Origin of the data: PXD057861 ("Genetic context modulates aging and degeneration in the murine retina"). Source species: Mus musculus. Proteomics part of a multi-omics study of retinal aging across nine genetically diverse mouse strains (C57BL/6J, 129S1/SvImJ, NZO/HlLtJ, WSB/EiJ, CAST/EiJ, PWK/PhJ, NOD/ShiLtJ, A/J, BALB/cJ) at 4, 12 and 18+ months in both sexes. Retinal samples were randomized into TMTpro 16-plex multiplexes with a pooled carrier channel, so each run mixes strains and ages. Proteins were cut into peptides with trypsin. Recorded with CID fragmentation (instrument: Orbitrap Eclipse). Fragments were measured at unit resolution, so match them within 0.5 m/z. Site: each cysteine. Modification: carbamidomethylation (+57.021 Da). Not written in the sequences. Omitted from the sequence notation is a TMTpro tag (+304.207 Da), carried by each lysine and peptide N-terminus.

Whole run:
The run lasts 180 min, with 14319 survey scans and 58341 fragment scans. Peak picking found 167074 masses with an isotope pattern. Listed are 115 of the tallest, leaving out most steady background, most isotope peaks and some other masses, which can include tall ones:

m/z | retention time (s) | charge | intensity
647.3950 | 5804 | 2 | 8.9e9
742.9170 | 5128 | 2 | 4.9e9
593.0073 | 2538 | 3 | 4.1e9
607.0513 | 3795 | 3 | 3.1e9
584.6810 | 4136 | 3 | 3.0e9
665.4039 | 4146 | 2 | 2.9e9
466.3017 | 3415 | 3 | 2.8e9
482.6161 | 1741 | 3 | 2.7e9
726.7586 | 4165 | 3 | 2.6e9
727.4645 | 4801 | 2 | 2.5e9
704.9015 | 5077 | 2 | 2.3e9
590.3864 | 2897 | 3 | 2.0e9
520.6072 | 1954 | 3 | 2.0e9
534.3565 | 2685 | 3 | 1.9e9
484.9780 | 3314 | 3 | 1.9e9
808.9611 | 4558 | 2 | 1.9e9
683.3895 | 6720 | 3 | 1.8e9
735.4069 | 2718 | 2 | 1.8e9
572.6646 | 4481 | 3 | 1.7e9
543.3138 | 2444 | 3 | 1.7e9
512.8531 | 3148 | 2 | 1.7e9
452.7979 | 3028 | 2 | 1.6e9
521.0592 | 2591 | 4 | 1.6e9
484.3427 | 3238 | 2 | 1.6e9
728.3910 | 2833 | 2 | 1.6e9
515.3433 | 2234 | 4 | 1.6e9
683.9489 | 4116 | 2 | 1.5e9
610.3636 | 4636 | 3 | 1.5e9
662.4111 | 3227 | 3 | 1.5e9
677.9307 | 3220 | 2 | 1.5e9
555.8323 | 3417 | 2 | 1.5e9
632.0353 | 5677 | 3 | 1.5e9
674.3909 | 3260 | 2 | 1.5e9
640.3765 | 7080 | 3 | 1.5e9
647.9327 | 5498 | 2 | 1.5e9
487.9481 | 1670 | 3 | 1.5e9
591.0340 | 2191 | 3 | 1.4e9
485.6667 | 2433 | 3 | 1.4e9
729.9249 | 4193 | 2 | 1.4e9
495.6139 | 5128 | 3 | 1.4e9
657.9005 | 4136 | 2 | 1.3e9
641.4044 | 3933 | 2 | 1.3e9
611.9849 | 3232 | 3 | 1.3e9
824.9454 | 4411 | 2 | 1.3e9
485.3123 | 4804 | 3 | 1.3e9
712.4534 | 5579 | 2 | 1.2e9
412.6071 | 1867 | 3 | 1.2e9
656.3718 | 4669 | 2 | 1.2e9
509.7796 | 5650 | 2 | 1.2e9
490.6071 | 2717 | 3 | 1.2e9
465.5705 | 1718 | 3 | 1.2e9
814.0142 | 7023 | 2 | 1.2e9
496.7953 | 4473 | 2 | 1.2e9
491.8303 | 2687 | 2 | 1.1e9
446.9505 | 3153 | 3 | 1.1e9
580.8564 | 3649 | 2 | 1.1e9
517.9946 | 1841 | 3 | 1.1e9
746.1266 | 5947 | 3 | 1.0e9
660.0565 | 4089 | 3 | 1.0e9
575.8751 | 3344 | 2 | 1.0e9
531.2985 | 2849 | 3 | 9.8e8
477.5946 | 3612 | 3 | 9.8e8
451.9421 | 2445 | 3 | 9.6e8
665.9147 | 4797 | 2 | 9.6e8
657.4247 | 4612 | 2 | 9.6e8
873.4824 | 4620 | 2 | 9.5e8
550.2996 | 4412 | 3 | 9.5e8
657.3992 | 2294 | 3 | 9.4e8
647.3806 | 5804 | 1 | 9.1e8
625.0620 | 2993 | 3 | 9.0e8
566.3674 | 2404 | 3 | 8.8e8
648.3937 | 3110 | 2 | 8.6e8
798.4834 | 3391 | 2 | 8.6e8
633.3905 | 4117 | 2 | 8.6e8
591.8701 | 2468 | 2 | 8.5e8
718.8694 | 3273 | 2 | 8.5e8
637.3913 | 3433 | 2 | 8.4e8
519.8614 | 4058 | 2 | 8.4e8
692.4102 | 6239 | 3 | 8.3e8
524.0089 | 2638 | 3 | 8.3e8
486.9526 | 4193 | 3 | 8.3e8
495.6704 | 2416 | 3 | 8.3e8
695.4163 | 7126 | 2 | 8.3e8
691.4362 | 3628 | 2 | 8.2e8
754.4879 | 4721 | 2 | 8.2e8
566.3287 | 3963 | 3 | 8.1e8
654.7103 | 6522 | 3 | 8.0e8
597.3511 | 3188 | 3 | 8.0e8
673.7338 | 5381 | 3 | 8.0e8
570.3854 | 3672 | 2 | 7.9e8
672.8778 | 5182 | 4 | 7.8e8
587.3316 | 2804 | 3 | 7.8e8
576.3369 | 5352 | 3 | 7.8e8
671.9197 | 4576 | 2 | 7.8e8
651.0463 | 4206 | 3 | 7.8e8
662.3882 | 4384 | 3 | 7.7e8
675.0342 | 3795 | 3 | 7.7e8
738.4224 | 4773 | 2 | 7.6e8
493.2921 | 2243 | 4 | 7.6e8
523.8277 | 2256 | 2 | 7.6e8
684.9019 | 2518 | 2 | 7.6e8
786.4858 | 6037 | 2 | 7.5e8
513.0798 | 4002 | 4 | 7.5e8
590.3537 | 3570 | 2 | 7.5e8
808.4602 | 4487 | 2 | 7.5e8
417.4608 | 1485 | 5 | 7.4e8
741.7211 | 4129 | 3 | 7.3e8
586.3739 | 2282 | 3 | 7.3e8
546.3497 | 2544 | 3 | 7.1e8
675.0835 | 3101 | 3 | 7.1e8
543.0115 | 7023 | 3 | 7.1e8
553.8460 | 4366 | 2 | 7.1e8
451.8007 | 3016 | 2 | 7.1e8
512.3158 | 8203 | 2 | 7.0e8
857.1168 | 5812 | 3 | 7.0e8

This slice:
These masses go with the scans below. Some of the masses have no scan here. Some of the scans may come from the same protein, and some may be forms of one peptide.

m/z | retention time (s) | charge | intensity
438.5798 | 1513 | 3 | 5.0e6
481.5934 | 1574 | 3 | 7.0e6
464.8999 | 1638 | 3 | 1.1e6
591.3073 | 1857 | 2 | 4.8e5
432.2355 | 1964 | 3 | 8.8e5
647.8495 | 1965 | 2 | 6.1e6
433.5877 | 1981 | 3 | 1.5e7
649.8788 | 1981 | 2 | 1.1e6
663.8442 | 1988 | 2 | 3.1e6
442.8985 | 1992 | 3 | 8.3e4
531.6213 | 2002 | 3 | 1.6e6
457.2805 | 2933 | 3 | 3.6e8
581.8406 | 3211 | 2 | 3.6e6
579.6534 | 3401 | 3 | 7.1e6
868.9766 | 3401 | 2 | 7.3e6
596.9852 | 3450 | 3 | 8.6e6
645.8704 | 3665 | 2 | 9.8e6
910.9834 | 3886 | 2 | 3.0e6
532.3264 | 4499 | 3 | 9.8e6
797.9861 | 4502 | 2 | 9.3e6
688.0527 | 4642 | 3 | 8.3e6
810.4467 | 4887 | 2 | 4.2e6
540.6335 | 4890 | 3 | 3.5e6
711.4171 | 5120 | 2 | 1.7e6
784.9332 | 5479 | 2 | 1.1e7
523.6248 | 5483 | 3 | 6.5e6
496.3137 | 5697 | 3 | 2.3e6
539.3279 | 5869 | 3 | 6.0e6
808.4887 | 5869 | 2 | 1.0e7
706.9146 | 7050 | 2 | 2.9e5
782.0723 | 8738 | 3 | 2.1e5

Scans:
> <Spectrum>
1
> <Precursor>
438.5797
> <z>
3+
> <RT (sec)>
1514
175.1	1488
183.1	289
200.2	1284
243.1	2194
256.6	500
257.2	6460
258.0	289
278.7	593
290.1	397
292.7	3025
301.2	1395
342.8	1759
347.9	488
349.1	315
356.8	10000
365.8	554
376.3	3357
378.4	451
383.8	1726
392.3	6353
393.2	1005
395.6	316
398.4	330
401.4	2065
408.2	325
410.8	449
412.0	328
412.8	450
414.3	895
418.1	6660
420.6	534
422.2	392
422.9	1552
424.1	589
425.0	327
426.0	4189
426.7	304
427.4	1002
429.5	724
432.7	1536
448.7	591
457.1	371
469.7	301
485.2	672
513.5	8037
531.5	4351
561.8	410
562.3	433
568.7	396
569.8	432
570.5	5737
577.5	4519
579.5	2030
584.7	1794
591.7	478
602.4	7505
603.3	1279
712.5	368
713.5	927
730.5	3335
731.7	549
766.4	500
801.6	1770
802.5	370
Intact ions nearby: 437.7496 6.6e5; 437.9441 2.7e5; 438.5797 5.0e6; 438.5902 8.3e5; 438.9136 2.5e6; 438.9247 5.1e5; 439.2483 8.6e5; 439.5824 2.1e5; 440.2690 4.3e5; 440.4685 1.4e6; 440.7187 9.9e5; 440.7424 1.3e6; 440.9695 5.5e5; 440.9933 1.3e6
Ions assigned:
175.1: y1
290.1: y2
292.7: b3(2+) or y5-18(2+)
356.8: b4(2+)
365.8: y6(2+)
376.3: b1
392.3: b5(2+)
401.4: y7(2+)
418.1: y3
432.7: precursor-18(3+)
513.5: b2
531.5: y4
570.5: b8(2+)
602.4: y5
603.3: y5 isotope
712.5: b4
713.5: y6-17
730.5: y6
801.6: y7
802.5: y7 isotope
ID: AHAQALQDR, probability 99%

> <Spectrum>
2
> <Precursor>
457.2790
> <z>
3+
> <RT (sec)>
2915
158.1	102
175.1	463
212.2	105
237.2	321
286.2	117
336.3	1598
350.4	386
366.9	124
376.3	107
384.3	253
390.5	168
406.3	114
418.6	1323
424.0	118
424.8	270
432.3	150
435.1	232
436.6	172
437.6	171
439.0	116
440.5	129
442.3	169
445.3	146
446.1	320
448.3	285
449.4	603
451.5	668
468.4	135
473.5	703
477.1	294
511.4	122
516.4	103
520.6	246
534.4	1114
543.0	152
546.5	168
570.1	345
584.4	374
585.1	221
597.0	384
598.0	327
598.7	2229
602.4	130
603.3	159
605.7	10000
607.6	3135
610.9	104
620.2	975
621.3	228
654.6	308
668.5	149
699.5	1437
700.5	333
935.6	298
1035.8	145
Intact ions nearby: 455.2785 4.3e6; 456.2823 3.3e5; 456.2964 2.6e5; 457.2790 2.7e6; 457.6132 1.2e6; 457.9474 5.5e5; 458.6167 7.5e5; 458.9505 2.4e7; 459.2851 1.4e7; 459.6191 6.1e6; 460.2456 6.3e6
Ions assigned:
175.1: y1
237.2: y4(2+)
336.3: b3(2+)
350.4: y6(2+)
418.6: b1
449.4: b5(2+)
451.5: precursor-18(3+)
473.5: y4
477.1: y8(2+)
534.4: b7(2+)
584.4: y5-18
598.7: b8(2+)
654.6: b3-17
699.5: y6
700.5: y6 isotope
935.6: y8-17
ID: LPRPEGLQR, probability 99%

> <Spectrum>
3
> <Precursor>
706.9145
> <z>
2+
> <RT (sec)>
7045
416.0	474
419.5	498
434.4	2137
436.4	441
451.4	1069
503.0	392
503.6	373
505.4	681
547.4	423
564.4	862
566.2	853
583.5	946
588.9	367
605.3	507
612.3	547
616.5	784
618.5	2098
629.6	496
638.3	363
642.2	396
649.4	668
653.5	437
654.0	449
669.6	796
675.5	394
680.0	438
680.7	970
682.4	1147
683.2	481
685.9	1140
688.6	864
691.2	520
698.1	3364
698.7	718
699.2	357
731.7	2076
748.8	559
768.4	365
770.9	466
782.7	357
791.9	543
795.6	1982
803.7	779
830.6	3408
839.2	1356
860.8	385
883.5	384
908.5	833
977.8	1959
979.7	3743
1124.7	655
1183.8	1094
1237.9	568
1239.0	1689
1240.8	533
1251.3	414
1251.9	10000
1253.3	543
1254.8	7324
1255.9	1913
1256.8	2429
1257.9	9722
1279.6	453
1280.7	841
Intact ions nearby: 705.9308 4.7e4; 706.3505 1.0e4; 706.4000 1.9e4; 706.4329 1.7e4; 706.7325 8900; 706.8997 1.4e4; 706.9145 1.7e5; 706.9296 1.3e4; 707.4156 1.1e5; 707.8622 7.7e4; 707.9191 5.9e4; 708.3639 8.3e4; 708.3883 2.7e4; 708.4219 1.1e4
Ions assigned:
434.4: b1
436.4: y3
505.4: b2
583.5: y4
618.5: b3
682.4: y5
683.2: y5 isotope
698.1: precursor-18(2+)
731.7: b4
795.6: y6
830.6: b5
908.5: y7
977.8: b6
979.7: y8
1124.7: b7
1239.0: b8
ID: EALLVFFNR, probability 99%

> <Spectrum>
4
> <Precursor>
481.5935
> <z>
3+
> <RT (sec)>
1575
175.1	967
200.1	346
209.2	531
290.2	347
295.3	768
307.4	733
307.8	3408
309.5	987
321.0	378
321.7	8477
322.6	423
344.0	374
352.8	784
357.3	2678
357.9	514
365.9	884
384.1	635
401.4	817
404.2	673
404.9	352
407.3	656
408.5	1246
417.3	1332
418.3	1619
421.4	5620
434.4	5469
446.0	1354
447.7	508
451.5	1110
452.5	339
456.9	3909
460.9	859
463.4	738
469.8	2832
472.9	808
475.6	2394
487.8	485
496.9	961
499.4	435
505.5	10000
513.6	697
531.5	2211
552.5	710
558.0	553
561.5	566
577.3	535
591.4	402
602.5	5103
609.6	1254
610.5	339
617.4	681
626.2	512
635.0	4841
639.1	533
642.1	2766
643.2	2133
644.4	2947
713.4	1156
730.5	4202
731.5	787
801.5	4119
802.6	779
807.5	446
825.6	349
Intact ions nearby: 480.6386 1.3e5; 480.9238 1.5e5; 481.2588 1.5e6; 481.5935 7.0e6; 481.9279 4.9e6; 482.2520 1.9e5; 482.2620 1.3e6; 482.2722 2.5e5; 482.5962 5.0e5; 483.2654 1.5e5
Against scan 1, the neutral mass is about 129.04 Da heavier. Recurring here: scan 1's y1, y2, y3, y4, y5, y6, y6(2+) and y7. Moved by the same mass, divided by the ion's charge: that scan's b4(2+) to 421.4 (b5(2+) here), b5(2+) to 456.9 (b6(2+) here), b8(2+) to 635.0 (b9(2+) here).
Ions assigned:
175.1: y1
290.2: y2
321.7: b3(2+)
365.9: y6(2+)
401.4: y7(2+) or y3-17
418.3: y3
421.4: b5(2+)
434.4: b1
456.9: b6(2+)
460.9: y8-18(2+)
469.8: y8(2+)
475.6: precursor-18(3+)
505.5: y9(2+)
531.5: y4
602.5: y5
635.0: b9(2+)
713.4: b4
730.5: y6
731.5: y6 isotope
801.5: y7
802.6: y7 isotope
ID: EAHAQALQDR, probability 99%

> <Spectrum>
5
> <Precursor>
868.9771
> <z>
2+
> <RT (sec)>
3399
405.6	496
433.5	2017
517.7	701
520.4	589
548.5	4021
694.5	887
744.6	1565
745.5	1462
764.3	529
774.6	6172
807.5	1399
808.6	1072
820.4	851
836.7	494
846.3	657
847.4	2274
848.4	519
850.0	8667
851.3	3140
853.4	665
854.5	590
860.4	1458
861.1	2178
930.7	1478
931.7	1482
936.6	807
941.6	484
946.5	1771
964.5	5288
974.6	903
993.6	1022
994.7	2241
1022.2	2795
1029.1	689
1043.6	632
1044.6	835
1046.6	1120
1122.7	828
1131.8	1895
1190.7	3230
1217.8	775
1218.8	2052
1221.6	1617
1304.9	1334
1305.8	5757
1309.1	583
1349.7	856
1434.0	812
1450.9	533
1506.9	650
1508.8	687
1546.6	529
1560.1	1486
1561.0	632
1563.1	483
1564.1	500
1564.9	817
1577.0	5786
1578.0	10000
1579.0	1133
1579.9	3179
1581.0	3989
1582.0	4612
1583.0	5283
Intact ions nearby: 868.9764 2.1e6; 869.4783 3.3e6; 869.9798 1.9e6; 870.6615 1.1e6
Ions assigned:
433.5: b1
520.4: b2
694.5: b4
744.6: y6
807.5: b5
846.3: b6-18
847.4: b6-17
848.4: b6-17 isotope
930.7: y8
993.6: b7
1043.6: y9
1217.8: y11
1304.9: y12
ID: QSSSLGEQVQTLR, probability 90%

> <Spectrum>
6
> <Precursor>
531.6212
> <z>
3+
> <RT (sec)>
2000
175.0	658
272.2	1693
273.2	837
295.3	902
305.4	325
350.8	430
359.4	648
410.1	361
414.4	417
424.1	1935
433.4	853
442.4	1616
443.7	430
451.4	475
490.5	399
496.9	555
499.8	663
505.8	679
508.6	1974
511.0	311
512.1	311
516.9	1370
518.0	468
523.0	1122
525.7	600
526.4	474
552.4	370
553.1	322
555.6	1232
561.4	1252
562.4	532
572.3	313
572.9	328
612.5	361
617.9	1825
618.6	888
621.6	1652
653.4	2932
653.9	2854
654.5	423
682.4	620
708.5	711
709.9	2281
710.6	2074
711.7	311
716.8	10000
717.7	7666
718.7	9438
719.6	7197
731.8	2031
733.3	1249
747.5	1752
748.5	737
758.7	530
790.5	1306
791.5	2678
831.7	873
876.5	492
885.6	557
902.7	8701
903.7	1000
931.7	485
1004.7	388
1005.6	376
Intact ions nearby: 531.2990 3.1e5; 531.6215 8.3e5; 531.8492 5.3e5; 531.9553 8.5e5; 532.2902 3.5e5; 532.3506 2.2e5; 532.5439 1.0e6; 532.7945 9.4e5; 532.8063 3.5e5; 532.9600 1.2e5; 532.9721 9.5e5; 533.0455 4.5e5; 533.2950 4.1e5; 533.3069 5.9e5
Ions assigned:
295.3: b2(2+)
424.1: b4(2+)
433.4: b1
490.5: y4
516.9: b6(2+)
552.4: b7(2+)
561.4: y5
562.4: y5 isotope
617.9: b8(2+)
653.4: b9(2+)
709.9: b10(2+)
747.5: y7
748.5: y7 isotope
876.5: y8
1004.7: y9
ID: QRQEGEAMALR, probability 99%

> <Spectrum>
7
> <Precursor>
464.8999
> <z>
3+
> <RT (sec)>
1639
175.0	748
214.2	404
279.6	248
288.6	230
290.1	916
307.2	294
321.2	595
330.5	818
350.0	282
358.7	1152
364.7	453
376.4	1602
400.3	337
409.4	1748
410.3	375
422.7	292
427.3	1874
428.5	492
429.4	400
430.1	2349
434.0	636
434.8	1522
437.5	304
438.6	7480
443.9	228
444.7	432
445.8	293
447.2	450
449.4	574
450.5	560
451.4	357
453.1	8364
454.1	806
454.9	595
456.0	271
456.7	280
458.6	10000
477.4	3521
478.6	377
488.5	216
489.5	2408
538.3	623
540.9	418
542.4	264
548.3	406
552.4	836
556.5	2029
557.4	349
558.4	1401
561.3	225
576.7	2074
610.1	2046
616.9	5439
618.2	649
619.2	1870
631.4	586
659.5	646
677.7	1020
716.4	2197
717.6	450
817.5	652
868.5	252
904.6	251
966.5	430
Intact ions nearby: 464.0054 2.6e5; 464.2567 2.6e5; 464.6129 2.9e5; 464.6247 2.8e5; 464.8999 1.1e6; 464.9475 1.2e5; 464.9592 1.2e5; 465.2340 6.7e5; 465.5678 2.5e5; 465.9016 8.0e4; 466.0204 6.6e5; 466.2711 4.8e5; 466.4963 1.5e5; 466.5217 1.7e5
Ions assigned:
290.1: y2
330.5: b4-18(2+)
358.7: y5(2+)
376.4: b1
409.4: y6(2+) or y3-18
427.3: y3
428.5: y3 isotope
453.1: y7(2+)
489.5: b2
552.4: b7(2+)
556.5: y4
557.4: y4 isotope
558.4: b3-18
576.7: b3
610.1: b8(2+)
677.7: b4
716.4: y5
717.6: y5 isotope
817.5: y6
904.6: y7
966.5: b6
ID: ALSTCEHDR, probability 99%

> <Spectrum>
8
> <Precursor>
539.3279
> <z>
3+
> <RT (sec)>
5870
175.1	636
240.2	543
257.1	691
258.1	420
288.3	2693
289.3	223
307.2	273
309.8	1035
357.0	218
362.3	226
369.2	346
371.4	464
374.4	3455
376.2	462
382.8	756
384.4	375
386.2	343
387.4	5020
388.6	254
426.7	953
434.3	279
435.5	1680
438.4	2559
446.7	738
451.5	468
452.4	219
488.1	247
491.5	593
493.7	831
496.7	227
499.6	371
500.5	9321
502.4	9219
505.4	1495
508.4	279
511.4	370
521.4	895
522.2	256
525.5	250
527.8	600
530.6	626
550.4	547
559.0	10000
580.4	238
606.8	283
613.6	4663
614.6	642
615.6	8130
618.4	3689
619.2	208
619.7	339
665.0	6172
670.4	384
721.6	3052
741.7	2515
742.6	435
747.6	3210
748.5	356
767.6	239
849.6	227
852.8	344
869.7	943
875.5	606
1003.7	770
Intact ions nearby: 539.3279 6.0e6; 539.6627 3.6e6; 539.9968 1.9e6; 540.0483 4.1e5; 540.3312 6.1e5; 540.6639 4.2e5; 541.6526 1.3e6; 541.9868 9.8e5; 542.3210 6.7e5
Ions assigned:
288.3: y2
309.8: b3(2+)
371.4: y6(2+)
374.4: b4(2+)
387.4: y3
388.6: y3 isotope
434.3: b1
435.5: y7(2+)
438.4: b5(2+)
493.7: b6-18(2+)
500.5: y4
502.4: b6(2+)
505.4: b2
559.0: b7(2+)
613.6: y5
614.6: y5 isotope
615.6: b8(2+)
618.4: b3
665.0: b9(2+)
721.6: b10(2+)
741.7: y6
742.6: y6 isotope
747.6: b4
748.5: b4 isotope
869.7: y7
1003.7: b6
ID: EALEQQILVLR, probability 99%

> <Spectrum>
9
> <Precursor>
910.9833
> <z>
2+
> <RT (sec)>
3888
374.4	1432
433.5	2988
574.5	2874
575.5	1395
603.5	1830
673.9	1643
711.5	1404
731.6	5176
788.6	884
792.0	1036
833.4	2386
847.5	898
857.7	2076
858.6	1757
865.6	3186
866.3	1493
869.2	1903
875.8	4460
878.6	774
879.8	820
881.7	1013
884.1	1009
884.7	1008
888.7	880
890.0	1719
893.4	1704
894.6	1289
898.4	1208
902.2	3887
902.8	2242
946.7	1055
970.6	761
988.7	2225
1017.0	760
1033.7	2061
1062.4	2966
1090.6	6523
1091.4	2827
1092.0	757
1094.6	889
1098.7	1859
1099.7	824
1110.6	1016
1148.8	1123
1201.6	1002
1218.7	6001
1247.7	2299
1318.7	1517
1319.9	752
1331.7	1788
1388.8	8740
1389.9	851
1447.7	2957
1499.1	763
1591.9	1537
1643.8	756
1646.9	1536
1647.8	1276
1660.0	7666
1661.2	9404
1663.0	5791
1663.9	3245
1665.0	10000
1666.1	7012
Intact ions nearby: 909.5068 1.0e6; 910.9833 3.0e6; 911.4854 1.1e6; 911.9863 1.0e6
Ions assigned:
374.4: y3
433.5: b1
574.5: y5
603.5: b3
731.6: b4
788.6: b5
833.4: y7
847.5: a6
857.7: b6-18
875.8: b6
902.2: precursor-18(2+)
946.7: y8
970.6: b7-18
988.7: b7
1033.7: y9
1090.6: y10
1148.8: b8
1201.6: y11-17
1218.7: y11
1247.7: b9
1318.7: b10
1319.9: b10 isotope
1331.7: y12
1388.8: y13
1389.9: y13 isotope
1447.7: b11
1646.9: b13
1647.8: b13 isotope
ID: QGLQGSLCVAEQAR, probability 99%

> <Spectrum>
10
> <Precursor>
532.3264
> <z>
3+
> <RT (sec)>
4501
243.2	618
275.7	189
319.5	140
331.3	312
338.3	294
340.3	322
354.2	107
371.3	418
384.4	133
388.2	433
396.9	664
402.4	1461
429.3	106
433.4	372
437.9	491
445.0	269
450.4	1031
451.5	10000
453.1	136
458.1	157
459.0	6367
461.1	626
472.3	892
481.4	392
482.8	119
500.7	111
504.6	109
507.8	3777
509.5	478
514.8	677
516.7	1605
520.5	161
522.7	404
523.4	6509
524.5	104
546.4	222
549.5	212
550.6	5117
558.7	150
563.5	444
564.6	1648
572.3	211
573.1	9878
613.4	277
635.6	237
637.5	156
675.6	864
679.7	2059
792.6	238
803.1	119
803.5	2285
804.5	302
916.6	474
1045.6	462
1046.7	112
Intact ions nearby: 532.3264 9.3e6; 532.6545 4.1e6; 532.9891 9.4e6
Ions assigned:
396.9: y4(2+)
402.4: b4(2+)
451.5: y1
459.0: b5(2+)
461.1: y5(2+)
516.7: y6-18(2+)
523.4: b6(2+)
546.4: b2
550.6: y2
573.1: b7(2+)
675.6: b3
679.7: y3
792.6: y4
803.5: b4
804.5: b4 isotope
916.6: b5
1045.6: b6
1046.7: b6 isotope
ID: QLEQLEVK, probability 99%

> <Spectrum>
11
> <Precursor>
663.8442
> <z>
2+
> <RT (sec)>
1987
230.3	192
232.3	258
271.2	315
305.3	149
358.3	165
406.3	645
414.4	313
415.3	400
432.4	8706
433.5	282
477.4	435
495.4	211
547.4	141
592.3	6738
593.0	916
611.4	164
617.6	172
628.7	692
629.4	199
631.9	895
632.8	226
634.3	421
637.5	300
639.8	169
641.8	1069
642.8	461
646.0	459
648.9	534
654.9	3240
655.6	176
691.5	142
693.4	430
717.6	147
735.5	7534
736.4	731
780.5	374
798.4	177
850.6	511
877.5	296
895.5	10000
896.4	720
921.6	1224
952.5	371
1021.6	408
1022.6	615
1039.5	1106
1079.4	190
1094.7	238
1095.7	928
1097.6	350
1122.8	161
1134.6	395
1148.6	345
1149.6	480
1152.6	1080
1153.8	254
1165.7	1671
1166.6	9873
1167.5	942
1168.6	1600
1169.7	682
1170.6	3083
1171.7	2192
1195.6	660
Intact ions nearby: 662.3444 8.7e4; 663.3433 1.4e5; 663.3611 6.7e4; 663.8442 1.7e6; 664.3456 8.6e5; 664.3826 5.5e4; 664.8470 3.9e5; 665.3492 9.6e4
Ions assigned:
271.2: y2-17
406.3: b1
414.4: y4-18
415.3: y4-17
432.4: y4
433.5: y4 isotope
477.4: b2
592.3: b3
634.3: y6
654.9: precursor-18(2+)
693.4: b4
735.5: y7
736.4: y7 isotope
780.5: b5
877.5: b6-18
895.5: b6
896.4: b6 isotope
921.6: y9
952.5: b7
1021.6: b8-18
1039.5: b8
1134.6: b9-18
1152.6: b9
1153.8: b9 isotope
ID: TADTSDGSLR, probability 99%

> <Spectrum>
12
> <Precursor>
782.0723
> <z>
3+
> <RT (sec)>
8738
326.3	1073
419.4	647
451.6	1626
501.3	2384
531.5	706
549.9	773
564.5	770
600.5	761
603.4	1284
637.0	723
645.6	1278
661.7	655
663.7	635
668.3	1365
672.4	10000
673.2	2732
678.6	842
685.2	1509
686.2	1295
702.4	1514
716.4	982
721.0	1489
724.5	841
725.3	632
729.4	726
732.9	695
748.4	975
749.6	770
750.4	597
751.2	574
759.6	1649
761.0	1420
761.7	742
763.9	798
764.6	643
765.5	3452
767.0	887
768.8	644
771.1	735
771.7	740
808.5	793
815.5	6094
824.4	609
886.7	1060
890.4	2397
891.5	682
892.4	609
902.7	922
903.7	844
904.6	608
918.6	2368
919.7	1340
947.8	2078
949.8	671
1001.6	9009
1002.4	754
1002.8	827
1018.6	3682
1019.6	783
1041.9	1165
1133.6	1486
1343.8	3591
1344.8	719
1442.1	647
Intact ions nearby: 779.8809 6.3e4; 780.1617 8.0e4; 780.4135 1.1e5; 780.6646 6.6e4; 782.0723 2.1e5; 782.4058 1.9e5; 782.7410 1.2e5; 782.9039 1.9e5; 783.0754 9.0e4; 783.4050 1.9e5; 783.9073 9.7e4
Ions assigned:
419.4: b2
672.4: y11(2+)
702.4: b5
765.5: y12(2+)
808.5: y6
815.5: b6
1001.6: b7
1018.6: y8
1019.6: y8 isotope
1133.6: y9
1343.8: y11
1344.8: y11 isotope
ID: GGPADIWPLDPLNGEWFR, probability 90%

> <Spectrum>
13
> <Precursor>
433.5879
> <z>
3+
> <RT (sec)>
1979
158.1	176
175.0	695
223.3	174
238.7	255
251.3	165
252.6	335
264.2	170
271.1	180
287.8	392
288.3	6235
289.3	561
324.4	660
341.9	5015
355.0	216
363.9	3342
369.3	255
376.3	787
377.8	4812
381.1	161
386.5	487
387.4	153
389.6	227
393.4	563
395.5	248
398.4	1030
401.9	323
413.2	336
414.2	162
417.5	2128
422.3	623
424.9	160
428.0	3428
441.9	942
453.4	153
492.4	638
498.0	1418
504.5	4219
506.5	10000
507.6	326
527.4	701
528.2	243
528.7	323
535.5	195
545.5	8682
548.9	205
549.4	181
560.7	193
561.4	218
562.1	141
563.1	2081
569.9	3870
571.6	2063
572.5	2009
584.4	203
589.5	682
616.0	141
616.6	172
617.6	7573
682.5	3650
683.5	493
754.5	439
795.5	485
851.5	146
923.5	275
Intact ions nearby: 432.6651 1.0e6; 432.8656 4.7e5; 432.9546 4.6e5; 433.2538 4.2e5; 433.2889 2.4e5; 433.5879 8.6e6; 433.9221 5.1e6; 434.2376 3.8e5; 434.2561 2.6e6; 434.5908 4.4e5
Ions assigned:
288.3: y2
341.9: y5(2+)
376.3: b1
377.8: b4(2+)
398.4: y6(2+)
417.5: y3
428.0: precursor-18(3+)
441.9: b5(2+)
504.5: b2
506.5: b6(2+)
545.5: y4
563.1: b7(2+)
589.5: a3
617.6: b3
682.5: y5
683.5: y5 isotope
754.5: b4
795.5: y6
923.5: y7
ID: AQLHQELR, probability 99%

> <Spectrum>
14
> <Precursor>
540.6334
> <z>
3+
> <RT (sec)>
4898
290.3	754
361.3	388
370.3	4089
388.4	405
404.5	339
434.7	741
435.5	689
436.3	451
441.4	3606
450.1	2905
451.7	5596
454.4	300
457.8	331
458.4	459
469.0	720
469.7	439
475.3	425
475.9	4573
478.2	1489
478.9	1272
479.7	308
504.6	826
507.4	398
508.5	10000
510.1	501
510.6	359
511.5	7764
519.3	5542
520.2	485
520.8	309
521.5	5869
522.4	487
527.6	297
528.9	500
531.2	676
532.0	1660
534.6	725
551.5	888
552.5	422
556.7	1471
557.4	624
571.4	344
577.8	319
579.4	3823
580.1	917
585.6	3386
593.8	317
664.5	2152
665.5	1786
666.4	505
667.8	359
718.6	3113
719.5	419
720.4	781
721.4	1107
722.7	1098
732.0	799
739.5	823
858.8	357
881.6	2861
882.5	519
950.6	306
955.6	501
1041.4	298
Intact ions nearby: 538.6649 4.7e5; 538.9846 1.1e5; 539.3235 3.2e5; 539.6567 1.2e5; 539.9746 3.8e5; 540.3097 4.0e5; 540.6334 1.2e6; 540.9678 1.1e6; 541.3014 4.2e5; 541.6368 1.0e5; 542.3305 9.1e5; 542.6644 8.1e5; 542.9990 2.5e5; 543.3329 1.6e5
Ions assigned:
370.3: y4(2+)
441.4: b5(2+)
451.7: y5(2+) or y1
508.5: y2
521.5: b6(2+)
556.7: b7(2+)
579.4: y3
585.6: b8(2+)
718.6: b4
719.5: b4 isotope
739.5: y4
881.6: b5
882.5: b5 isotope
ID: GWGLYCAGK, probability 99%

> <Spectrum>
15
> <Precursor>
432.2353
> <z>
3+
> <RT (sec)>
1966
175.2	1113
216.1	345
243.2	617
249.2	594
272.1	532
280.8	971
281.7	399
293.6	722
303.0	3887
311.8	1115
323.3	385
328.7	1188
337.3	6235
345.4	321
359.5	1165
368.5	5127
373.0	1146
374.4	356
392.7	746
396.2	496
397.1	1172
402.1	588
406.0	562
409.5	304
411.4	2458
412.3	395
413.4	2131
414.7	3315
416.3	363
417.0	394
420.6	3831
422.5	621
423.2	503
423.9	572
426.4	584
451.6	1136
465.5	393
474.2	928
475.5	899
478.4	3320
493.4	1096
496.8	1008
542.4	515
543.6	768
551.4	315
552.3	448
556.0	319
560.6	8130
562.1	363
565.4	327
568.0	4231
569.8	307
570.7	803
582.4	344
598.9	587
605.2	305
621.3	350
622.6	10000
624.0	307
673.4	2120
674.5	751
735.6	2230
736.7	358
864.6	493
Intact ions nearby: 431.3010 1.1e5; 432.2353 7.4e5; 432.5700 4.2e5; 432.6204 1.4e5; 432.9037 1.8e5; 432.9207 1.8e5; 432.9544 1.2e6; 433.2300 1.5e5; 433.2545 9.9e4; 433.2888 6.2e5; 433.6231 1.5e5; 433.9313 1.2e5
Ions assigned:
175.2: y1
280.8: y4(2+)
303.0: y2
311.8: b3(2+)
337.3: y5(2+)
359.5: b4-18(2+)
368.5: b4(2+)
402.1: y6(2+)
413.4: y3-18
465.5: a2
475.5: b2-18
493.4: b2
496.8: b6(2+)
560.6: y4 or b7(2+)
622.6: b3
673.4: y5
674.5: y5 isotope
735.6: b4
736.7: b4 isotope
864.6: b5
ID: STELEQQR, probability 99%

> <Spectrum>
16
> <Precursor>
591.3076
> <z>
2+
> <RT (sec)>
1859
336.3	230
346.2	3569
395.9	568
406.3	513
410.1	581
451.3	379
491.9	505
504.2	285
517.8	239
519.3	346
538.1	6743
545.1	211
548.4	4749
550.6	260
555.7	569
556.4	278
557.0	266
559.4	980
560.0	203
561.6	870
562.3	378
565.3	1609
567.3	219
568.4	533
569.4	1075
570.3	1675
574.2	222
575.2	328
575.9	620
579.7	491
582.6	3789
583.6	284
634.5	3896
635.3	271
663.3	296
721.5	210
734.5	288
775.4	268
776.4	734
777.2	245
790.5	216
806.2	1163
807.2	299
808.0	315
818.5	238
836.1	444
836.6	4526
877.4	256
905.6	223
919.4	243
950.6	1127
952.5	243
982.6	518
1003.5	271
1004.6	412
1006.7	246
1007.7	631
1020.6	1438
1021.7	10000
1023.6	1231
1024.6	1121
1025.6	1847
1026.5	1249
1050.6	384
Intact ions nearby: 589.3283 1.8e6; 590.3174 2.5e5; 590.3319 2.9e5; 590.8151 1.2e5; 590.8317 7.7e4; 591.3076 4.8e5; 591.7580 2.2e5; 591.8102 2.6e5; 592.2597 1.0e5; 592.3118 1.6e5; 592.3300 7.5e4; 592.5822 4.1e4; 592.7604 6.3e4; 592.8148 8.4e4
Ions assigned:
346.2: y3
406.3: b1
548.4: y5
582.6: precursor-18(2+)
634.5: b3
635.3: b3 isotope
663.3: y6
721.5: b4
776.4: y7
818.5: b5-18
836.6: b5
950.6: b6
1007.7: b7
ID: TLDSDNGR, probability 99%

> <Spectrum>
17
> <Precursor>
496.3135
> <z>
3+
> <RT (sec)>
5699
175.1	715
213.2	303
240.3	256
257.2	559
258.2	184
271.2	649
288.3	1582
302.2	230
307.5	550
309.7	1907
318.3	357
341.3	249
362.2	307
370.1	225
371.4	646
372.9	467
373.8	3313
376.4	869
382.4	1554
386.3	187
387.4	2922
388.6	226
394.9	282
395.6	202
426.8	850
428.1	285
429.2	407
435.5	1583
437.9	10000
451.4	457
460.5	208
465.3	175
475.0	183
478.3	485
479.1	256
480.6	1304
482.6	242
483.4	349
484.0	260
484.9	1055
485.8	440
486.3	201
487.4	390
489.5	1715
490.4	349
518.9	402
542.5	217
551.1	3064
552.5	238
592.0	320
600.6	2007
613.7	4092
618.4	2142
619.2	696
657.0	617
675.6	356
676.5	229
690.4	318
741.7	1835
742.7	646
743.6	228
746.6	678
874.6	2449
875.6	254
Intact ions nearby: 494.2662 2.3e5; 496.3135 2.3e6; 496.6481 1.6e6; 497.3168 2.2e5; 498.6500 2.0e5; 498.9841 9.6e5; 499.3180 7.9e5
Relative to scan 8, this peptide measures about 129.04 Da lighter. Recurring here: that scan's y2, y3, y5, y6, y6(2+) and y7(2+). Moved by the same mass, divided by the ion's charge: that scan's b2 to 376.4 (b1 here), b3 to 489.5 (b2 here), b4 to 618.4 (b3 here), b5(2+) to 373.8 (b4(2+) here), b6 to 874.6 (b5 here).
Ions assigned:
175.1: y1
288.3: y2
307.5: y5(2+)
371.4: y6(2+)
373.8: b4(2+)
376.4: b1
387.4: y3
388.6: y3 isotope
435.5: y7(2+)
437.9: b5(2+)
489.5: b2
490.4: b2 isotope
551.1: b7(2+)
600.6: b8(2+) or b3-18
613.7: y5
618.4: b3
741.7: y6
742.7: y6 isotope
746.6: b4
874.6: b5
875.6: b5 isotope
ID: ALEQQILVLR, probability 99%

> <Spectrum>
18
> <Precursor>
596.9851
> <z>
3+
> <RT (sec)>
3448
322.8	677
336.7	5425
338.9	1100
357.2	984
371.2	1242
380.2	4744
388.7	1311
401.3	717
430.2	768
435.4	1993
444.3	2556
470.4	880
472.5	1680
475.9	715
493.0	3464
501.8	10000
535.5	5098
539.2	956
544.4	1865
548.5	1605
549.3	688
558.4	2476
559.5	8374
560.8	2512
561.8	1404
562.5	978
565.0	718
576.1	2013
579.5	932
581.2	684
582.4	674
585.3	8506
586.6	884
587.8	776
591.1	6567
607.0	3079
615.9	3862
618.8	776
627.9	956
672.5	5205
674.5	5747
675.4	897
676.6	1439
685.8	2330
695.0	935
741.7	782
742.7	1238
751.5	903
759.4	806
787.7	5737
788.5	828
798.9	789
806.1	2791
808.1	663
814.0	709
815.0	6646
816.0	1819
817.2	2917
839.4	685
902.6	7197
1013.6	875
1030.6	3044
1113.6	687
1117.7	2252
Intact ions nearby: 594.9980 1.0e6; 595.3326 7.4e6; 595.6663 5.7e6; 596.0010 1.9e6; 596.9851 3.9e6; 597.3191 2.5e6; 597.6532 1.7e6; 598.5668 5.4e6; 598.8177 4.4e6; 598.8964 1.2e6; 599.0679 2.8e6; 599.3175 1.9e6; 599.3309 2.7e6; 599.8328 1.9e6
Ions assigned:
336.7: b3(2+)
380.2: b4(2+)
401.3: y3
444.3: b5(2+)
472.5: y4
493.0: b6-18(2+)
501.8: b6(2+)
535.5: b2
558.4: b7(2+)
559.5: y5
591.1: precursor-18(3+)
607.0: b8-18(2+)
615.9: b8(2+)
627.9: y11(2+)
672.5: b3
674.5: y6
675.4: y6 isotope
695.0: b10(2+)
742.7: b11-18(2+)
751.5: b11(2+)
759.4: b4
787.7: y7
808.1: b12(2+)
902.6: y8
1013.6: y9-17
1030.6: y9
1117.7: y10
ID: TEHSQDLDSALLR, probability 99%

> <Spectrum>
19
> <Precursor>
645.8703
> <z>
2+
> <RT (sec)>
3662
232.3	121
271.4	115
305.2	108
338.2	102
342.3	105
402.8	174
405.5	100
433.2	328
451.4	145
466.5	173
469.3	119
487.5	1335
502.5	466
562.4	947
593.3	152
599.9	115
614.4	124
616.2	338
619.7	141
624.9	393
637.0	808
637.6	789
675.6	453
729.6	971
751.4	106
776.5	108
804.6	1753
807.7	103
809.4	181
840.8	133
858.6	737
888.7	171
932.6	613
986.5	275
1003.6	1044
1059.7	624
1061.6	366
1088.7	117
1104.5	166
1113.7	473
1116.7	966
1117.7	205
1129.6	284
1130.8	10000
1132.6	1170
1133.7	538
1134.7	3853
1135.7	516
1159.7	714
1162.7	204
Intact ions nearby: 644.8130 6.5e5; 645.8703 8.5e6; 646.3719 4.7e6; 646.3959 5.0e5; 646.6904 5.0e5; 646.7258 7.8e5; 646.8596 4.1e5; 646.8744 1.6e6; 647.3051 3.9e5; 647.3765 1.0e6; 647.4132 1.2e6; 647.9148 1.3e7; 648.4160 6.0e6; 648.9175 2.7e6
Ions assigned:
433.2: b1
487.5: y4
562.4: b2
637.0: precursor-18(2+)
675.6: b3
729.6: y6
804.6: b4
858.6: y7
932.6: b5
986.5: b6-17
1003.6: b6
1116.7: b7
1117.7: b7 isotope
ID: QELEQALR, probability 99%

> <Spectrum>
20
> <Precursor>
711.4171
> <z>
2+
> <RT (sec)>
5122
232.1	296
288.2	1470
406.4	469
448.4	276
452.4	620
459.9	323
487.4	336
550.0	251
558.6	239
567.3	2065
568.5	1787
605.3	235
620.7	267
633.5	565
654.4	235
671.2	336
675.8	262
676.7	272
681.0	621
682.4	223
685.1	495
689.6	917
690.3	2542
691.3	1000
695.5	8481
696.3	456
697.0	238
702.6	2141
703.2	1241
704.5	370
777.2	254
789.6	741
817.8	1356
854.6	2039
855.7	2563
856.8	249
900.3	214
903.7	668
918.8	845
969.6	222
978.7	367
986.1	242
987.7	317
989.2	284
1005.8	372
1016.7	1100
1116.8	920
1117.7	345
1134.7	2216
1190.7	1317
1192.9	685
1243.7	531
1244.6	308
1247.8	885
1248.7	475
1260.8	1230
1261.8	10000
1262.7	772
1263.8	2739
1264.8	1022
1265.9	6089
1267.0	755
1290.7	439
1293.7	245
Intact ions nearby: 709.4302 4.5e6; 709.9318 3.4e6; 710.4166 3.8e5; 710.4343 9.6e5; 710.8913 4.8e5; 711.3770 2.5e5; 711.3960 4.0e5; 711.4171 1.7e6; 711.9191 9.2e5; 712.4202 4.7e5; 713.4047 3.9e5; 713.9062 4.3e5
Ions assigned:
288.2: y2
406.4: b1
452.4: y8(2+)
487.4: y4-17
633.5: b3
702.6: precursor-18(2+)
704.5: b4
789.6: y7
817.8: b5
903.7: y8
918.8: b6
987.7: b7-18
1005.8: b7
1016.7: y9
1116.8: b8-18
1134.7: b8
1247.8: b9
1248.7: b9 isotope
ID: TLNALTSELR, probability 99%

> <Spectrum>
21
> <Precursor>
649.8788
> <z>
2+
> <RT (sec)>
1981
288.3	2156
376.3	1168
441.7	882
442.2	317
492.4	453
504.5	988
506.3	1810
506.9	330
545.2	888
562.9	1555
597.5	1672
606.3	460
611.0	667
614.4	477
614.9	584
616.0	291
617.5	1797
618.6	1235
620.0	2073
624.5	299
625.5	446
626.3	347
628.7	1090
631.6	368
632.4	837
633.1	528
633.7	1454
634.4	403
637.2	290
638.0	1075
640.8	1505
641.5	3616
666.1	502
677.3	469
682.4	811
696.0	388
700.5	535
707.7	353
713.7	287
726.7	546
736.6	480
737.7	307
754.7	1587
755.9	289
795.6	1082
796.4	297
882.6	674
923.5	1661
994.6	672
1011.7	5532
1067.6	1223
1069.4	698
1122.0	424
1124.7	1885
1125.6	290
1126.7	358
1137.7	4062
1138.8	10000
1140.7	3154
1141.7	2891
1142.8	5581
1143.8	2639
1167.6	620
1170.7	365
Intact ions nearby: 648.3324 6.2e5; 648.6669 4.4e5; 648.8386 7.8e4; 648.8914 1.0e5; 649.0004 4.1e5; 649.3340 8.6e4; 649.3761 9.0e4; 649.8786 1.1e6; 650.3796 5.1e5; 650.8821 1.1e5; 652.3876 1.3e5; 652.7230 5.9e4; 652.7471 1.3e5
Same neutral mass as scan 13, in a different charge state and at about the same time. Shared peaks include that scan's b1, b2, b3, b7(2+), y2, y5, y6 and y7.
Ions assigned:
288.3: y2
376.3: b1
504.5: b2
562.9: b7(2+)
617.5: b3
640.8: precursor-18(2+)
682.4: y5
736.6: b4-18
795.6: y6
796.4: y6 isotope
882.6: b5
923.5: y7
994.6: b6-17
1011.7: b6
1124.7: b7
1125.6: b7 isotope
ID: AQLHQELR, probability 99%

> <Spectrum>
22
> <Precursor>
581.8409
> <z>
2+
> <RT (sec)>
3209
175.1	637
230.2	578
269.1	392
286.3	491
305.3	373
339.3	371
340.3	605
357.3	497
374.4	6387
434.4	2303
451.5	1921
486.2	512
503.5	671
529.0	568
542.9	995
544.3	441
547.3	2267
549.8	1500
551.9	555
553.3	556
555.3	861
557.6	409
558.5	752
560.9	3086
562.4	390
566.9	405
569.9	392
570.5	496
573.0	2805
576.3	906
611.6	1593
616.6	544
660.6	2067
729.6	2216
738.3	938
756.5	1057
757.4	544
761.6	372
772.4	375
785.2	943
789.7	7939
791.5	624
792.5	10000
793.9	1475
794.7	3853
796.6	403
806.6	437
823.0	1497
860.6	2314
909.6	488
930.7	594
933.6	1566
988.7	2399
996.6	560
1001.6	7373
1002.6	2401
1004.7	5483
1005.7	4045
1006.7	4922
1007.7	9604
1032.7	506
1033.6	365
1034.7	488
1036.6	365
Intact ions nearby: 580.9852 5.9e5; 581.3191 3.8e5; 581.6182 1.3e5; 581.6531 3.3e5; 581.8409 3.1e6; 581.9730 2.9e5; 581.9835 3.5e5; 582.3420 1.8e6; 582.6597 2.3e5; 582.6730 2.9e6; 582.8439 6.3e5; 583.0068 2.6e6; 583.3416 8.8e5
Ions assigned:
286.3: y2-17
357.3: y3-17
374.4: y3
434.4: b1
503.5: y4
573.0: precursor-18(2+)
616.6: y5
660.6: b3
729.6: y6
761.6: a4
789.7: b4
860.6: b5
988.7: b6
ID: ELLEAQR, probability 98%

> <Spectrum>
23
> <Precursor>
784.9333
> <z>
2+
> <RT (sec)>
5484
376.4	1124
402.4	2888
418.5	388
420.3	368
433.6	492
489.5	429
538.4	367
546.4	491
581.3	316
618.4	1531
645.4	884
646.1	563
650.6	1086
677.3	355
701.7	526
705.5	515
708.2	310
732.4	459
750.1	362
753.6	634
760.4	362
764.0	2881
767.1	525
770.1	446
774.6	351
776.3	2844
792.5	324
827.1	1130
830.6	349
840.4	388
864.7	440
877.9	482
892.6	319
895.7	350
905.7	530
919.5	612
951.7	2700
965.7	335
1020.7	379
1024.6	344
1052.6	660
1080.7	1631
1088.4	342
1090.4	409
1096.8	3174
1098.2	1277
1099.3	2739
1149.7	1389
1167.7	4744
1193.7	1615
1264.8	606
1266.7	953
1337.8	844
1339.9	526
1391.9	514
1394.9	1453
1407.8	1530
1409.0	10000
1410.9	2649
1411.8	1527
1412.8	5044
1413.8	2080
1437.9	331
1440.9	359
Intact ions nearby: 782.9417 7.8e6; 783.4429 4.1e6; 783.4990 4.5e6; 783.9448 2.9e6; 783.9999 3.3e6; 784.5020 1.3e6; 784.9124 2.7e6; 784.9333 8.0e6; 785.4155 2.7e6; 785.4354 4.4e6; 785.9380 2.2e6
Ions assigned:
376.4: b1
402.4: y3
489.5: b2
618.4: b3
705.5: b4
760.4: y6-17
774.6: b5-18
776.3: precursor-18(2+)
792.5: b5
864.7: y7
905.7: b6
951.7: y8
1052.6: b7
1080.7: y9
1149.7: b8-18
1167.7: b8
1193.7: y10
1266.7: b9
1394.9: b10
ID: ALESSLFDVQR, probability 99%

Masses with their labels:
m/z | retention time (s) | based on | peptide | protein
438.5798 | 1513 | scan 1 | AHAQALQDR | Crocc
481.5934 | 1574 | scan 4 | EAHAQALQDR | Crocc
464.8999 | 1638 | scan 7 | ALSTCEHDR | Crocc
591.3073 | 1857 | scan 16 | TLDSDNGR | Crocc
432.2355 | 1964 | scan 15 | STELEQQR | Crocc
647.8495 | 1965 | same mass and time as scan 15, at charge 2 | STELEQQR | Crocc
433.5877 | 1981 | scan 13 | AQLHQELR | Crocc
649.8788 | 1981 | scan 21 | AQLHQELR | Crocc
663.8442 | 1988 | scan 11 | TADTSDGSLR | Crocc
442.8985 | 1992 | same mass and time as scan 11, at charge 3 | TADTSDGSLR | Crocc
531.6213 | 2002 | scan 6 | QRQEGEAMALR | Crocc
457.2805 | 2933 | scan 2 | LPRPEGLQR | Spr
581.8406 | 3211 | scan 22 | ELLEAQR | Crocc
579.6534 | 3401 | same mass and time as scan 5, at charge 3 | QSSSLGEQVQTLR | Crocc
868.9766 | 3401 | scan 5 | QSSSLGEQVQTLR | Crocc
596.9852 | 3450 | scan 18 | TEHSQDLDSALLR | Crocc
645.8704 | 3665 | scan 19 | QELEQALR | Crocc
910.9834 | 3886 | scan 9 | QGLQGSLCVAEQAR | Crocc
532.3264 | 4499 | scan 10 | QLEQLEVK | Crocc
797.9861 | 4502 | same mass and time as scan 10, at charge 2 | QLEQLEVK | Crocc
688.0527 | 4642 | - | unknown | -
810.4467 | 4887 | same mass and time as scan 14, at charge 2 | GWGLYCAGK | Spr
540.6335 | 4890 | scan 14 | GWGLYCAGK | Spr
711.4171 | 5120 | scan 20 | TLNALTSELR | Crocc
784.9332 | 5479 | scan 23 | ALESSLFDVQR | Crocc
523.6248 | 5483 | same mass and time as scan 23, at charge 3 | ALESSLFDVQR | Crocc
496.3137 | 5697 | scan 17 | ALEQQILVLR | Crocc
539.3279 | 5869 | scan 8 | EALEQQILVLR | Crocc
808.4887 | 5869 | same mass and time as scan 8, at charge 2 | EALEQQILVLR | Crocc
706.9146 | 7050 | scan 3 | EALLVFFNR | Smarcal1
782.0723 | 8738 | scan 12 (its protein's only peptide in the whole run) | GGPADIWPLDPLNGEWFR | Naaa (rests on one peptide)

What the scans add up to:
- Scans 1, 4, 5, 6, 7, 8, 9, 10, 11, 13, 15, 16, 17, 18, 19, 20, 21, 22 and 23: 18 peptides of Rootletin (Crocc, Q8CJ40). These scans cover residues 200-207, 211-223, 478-487, 668-675, 803-827, 849-856, 909-919, 1110-1119, 1177-1183, 1292-1299, 1669-1678, 1748-1756, 1776-1788, 1814-1824 and 1987-1994 of its 2009 residues.
- Scans 2 and 14: 2 peptides of Sepiapterin reductase (Spr, Q64105). These scans cover residues 87-95 and 167-175 of its 261 residues.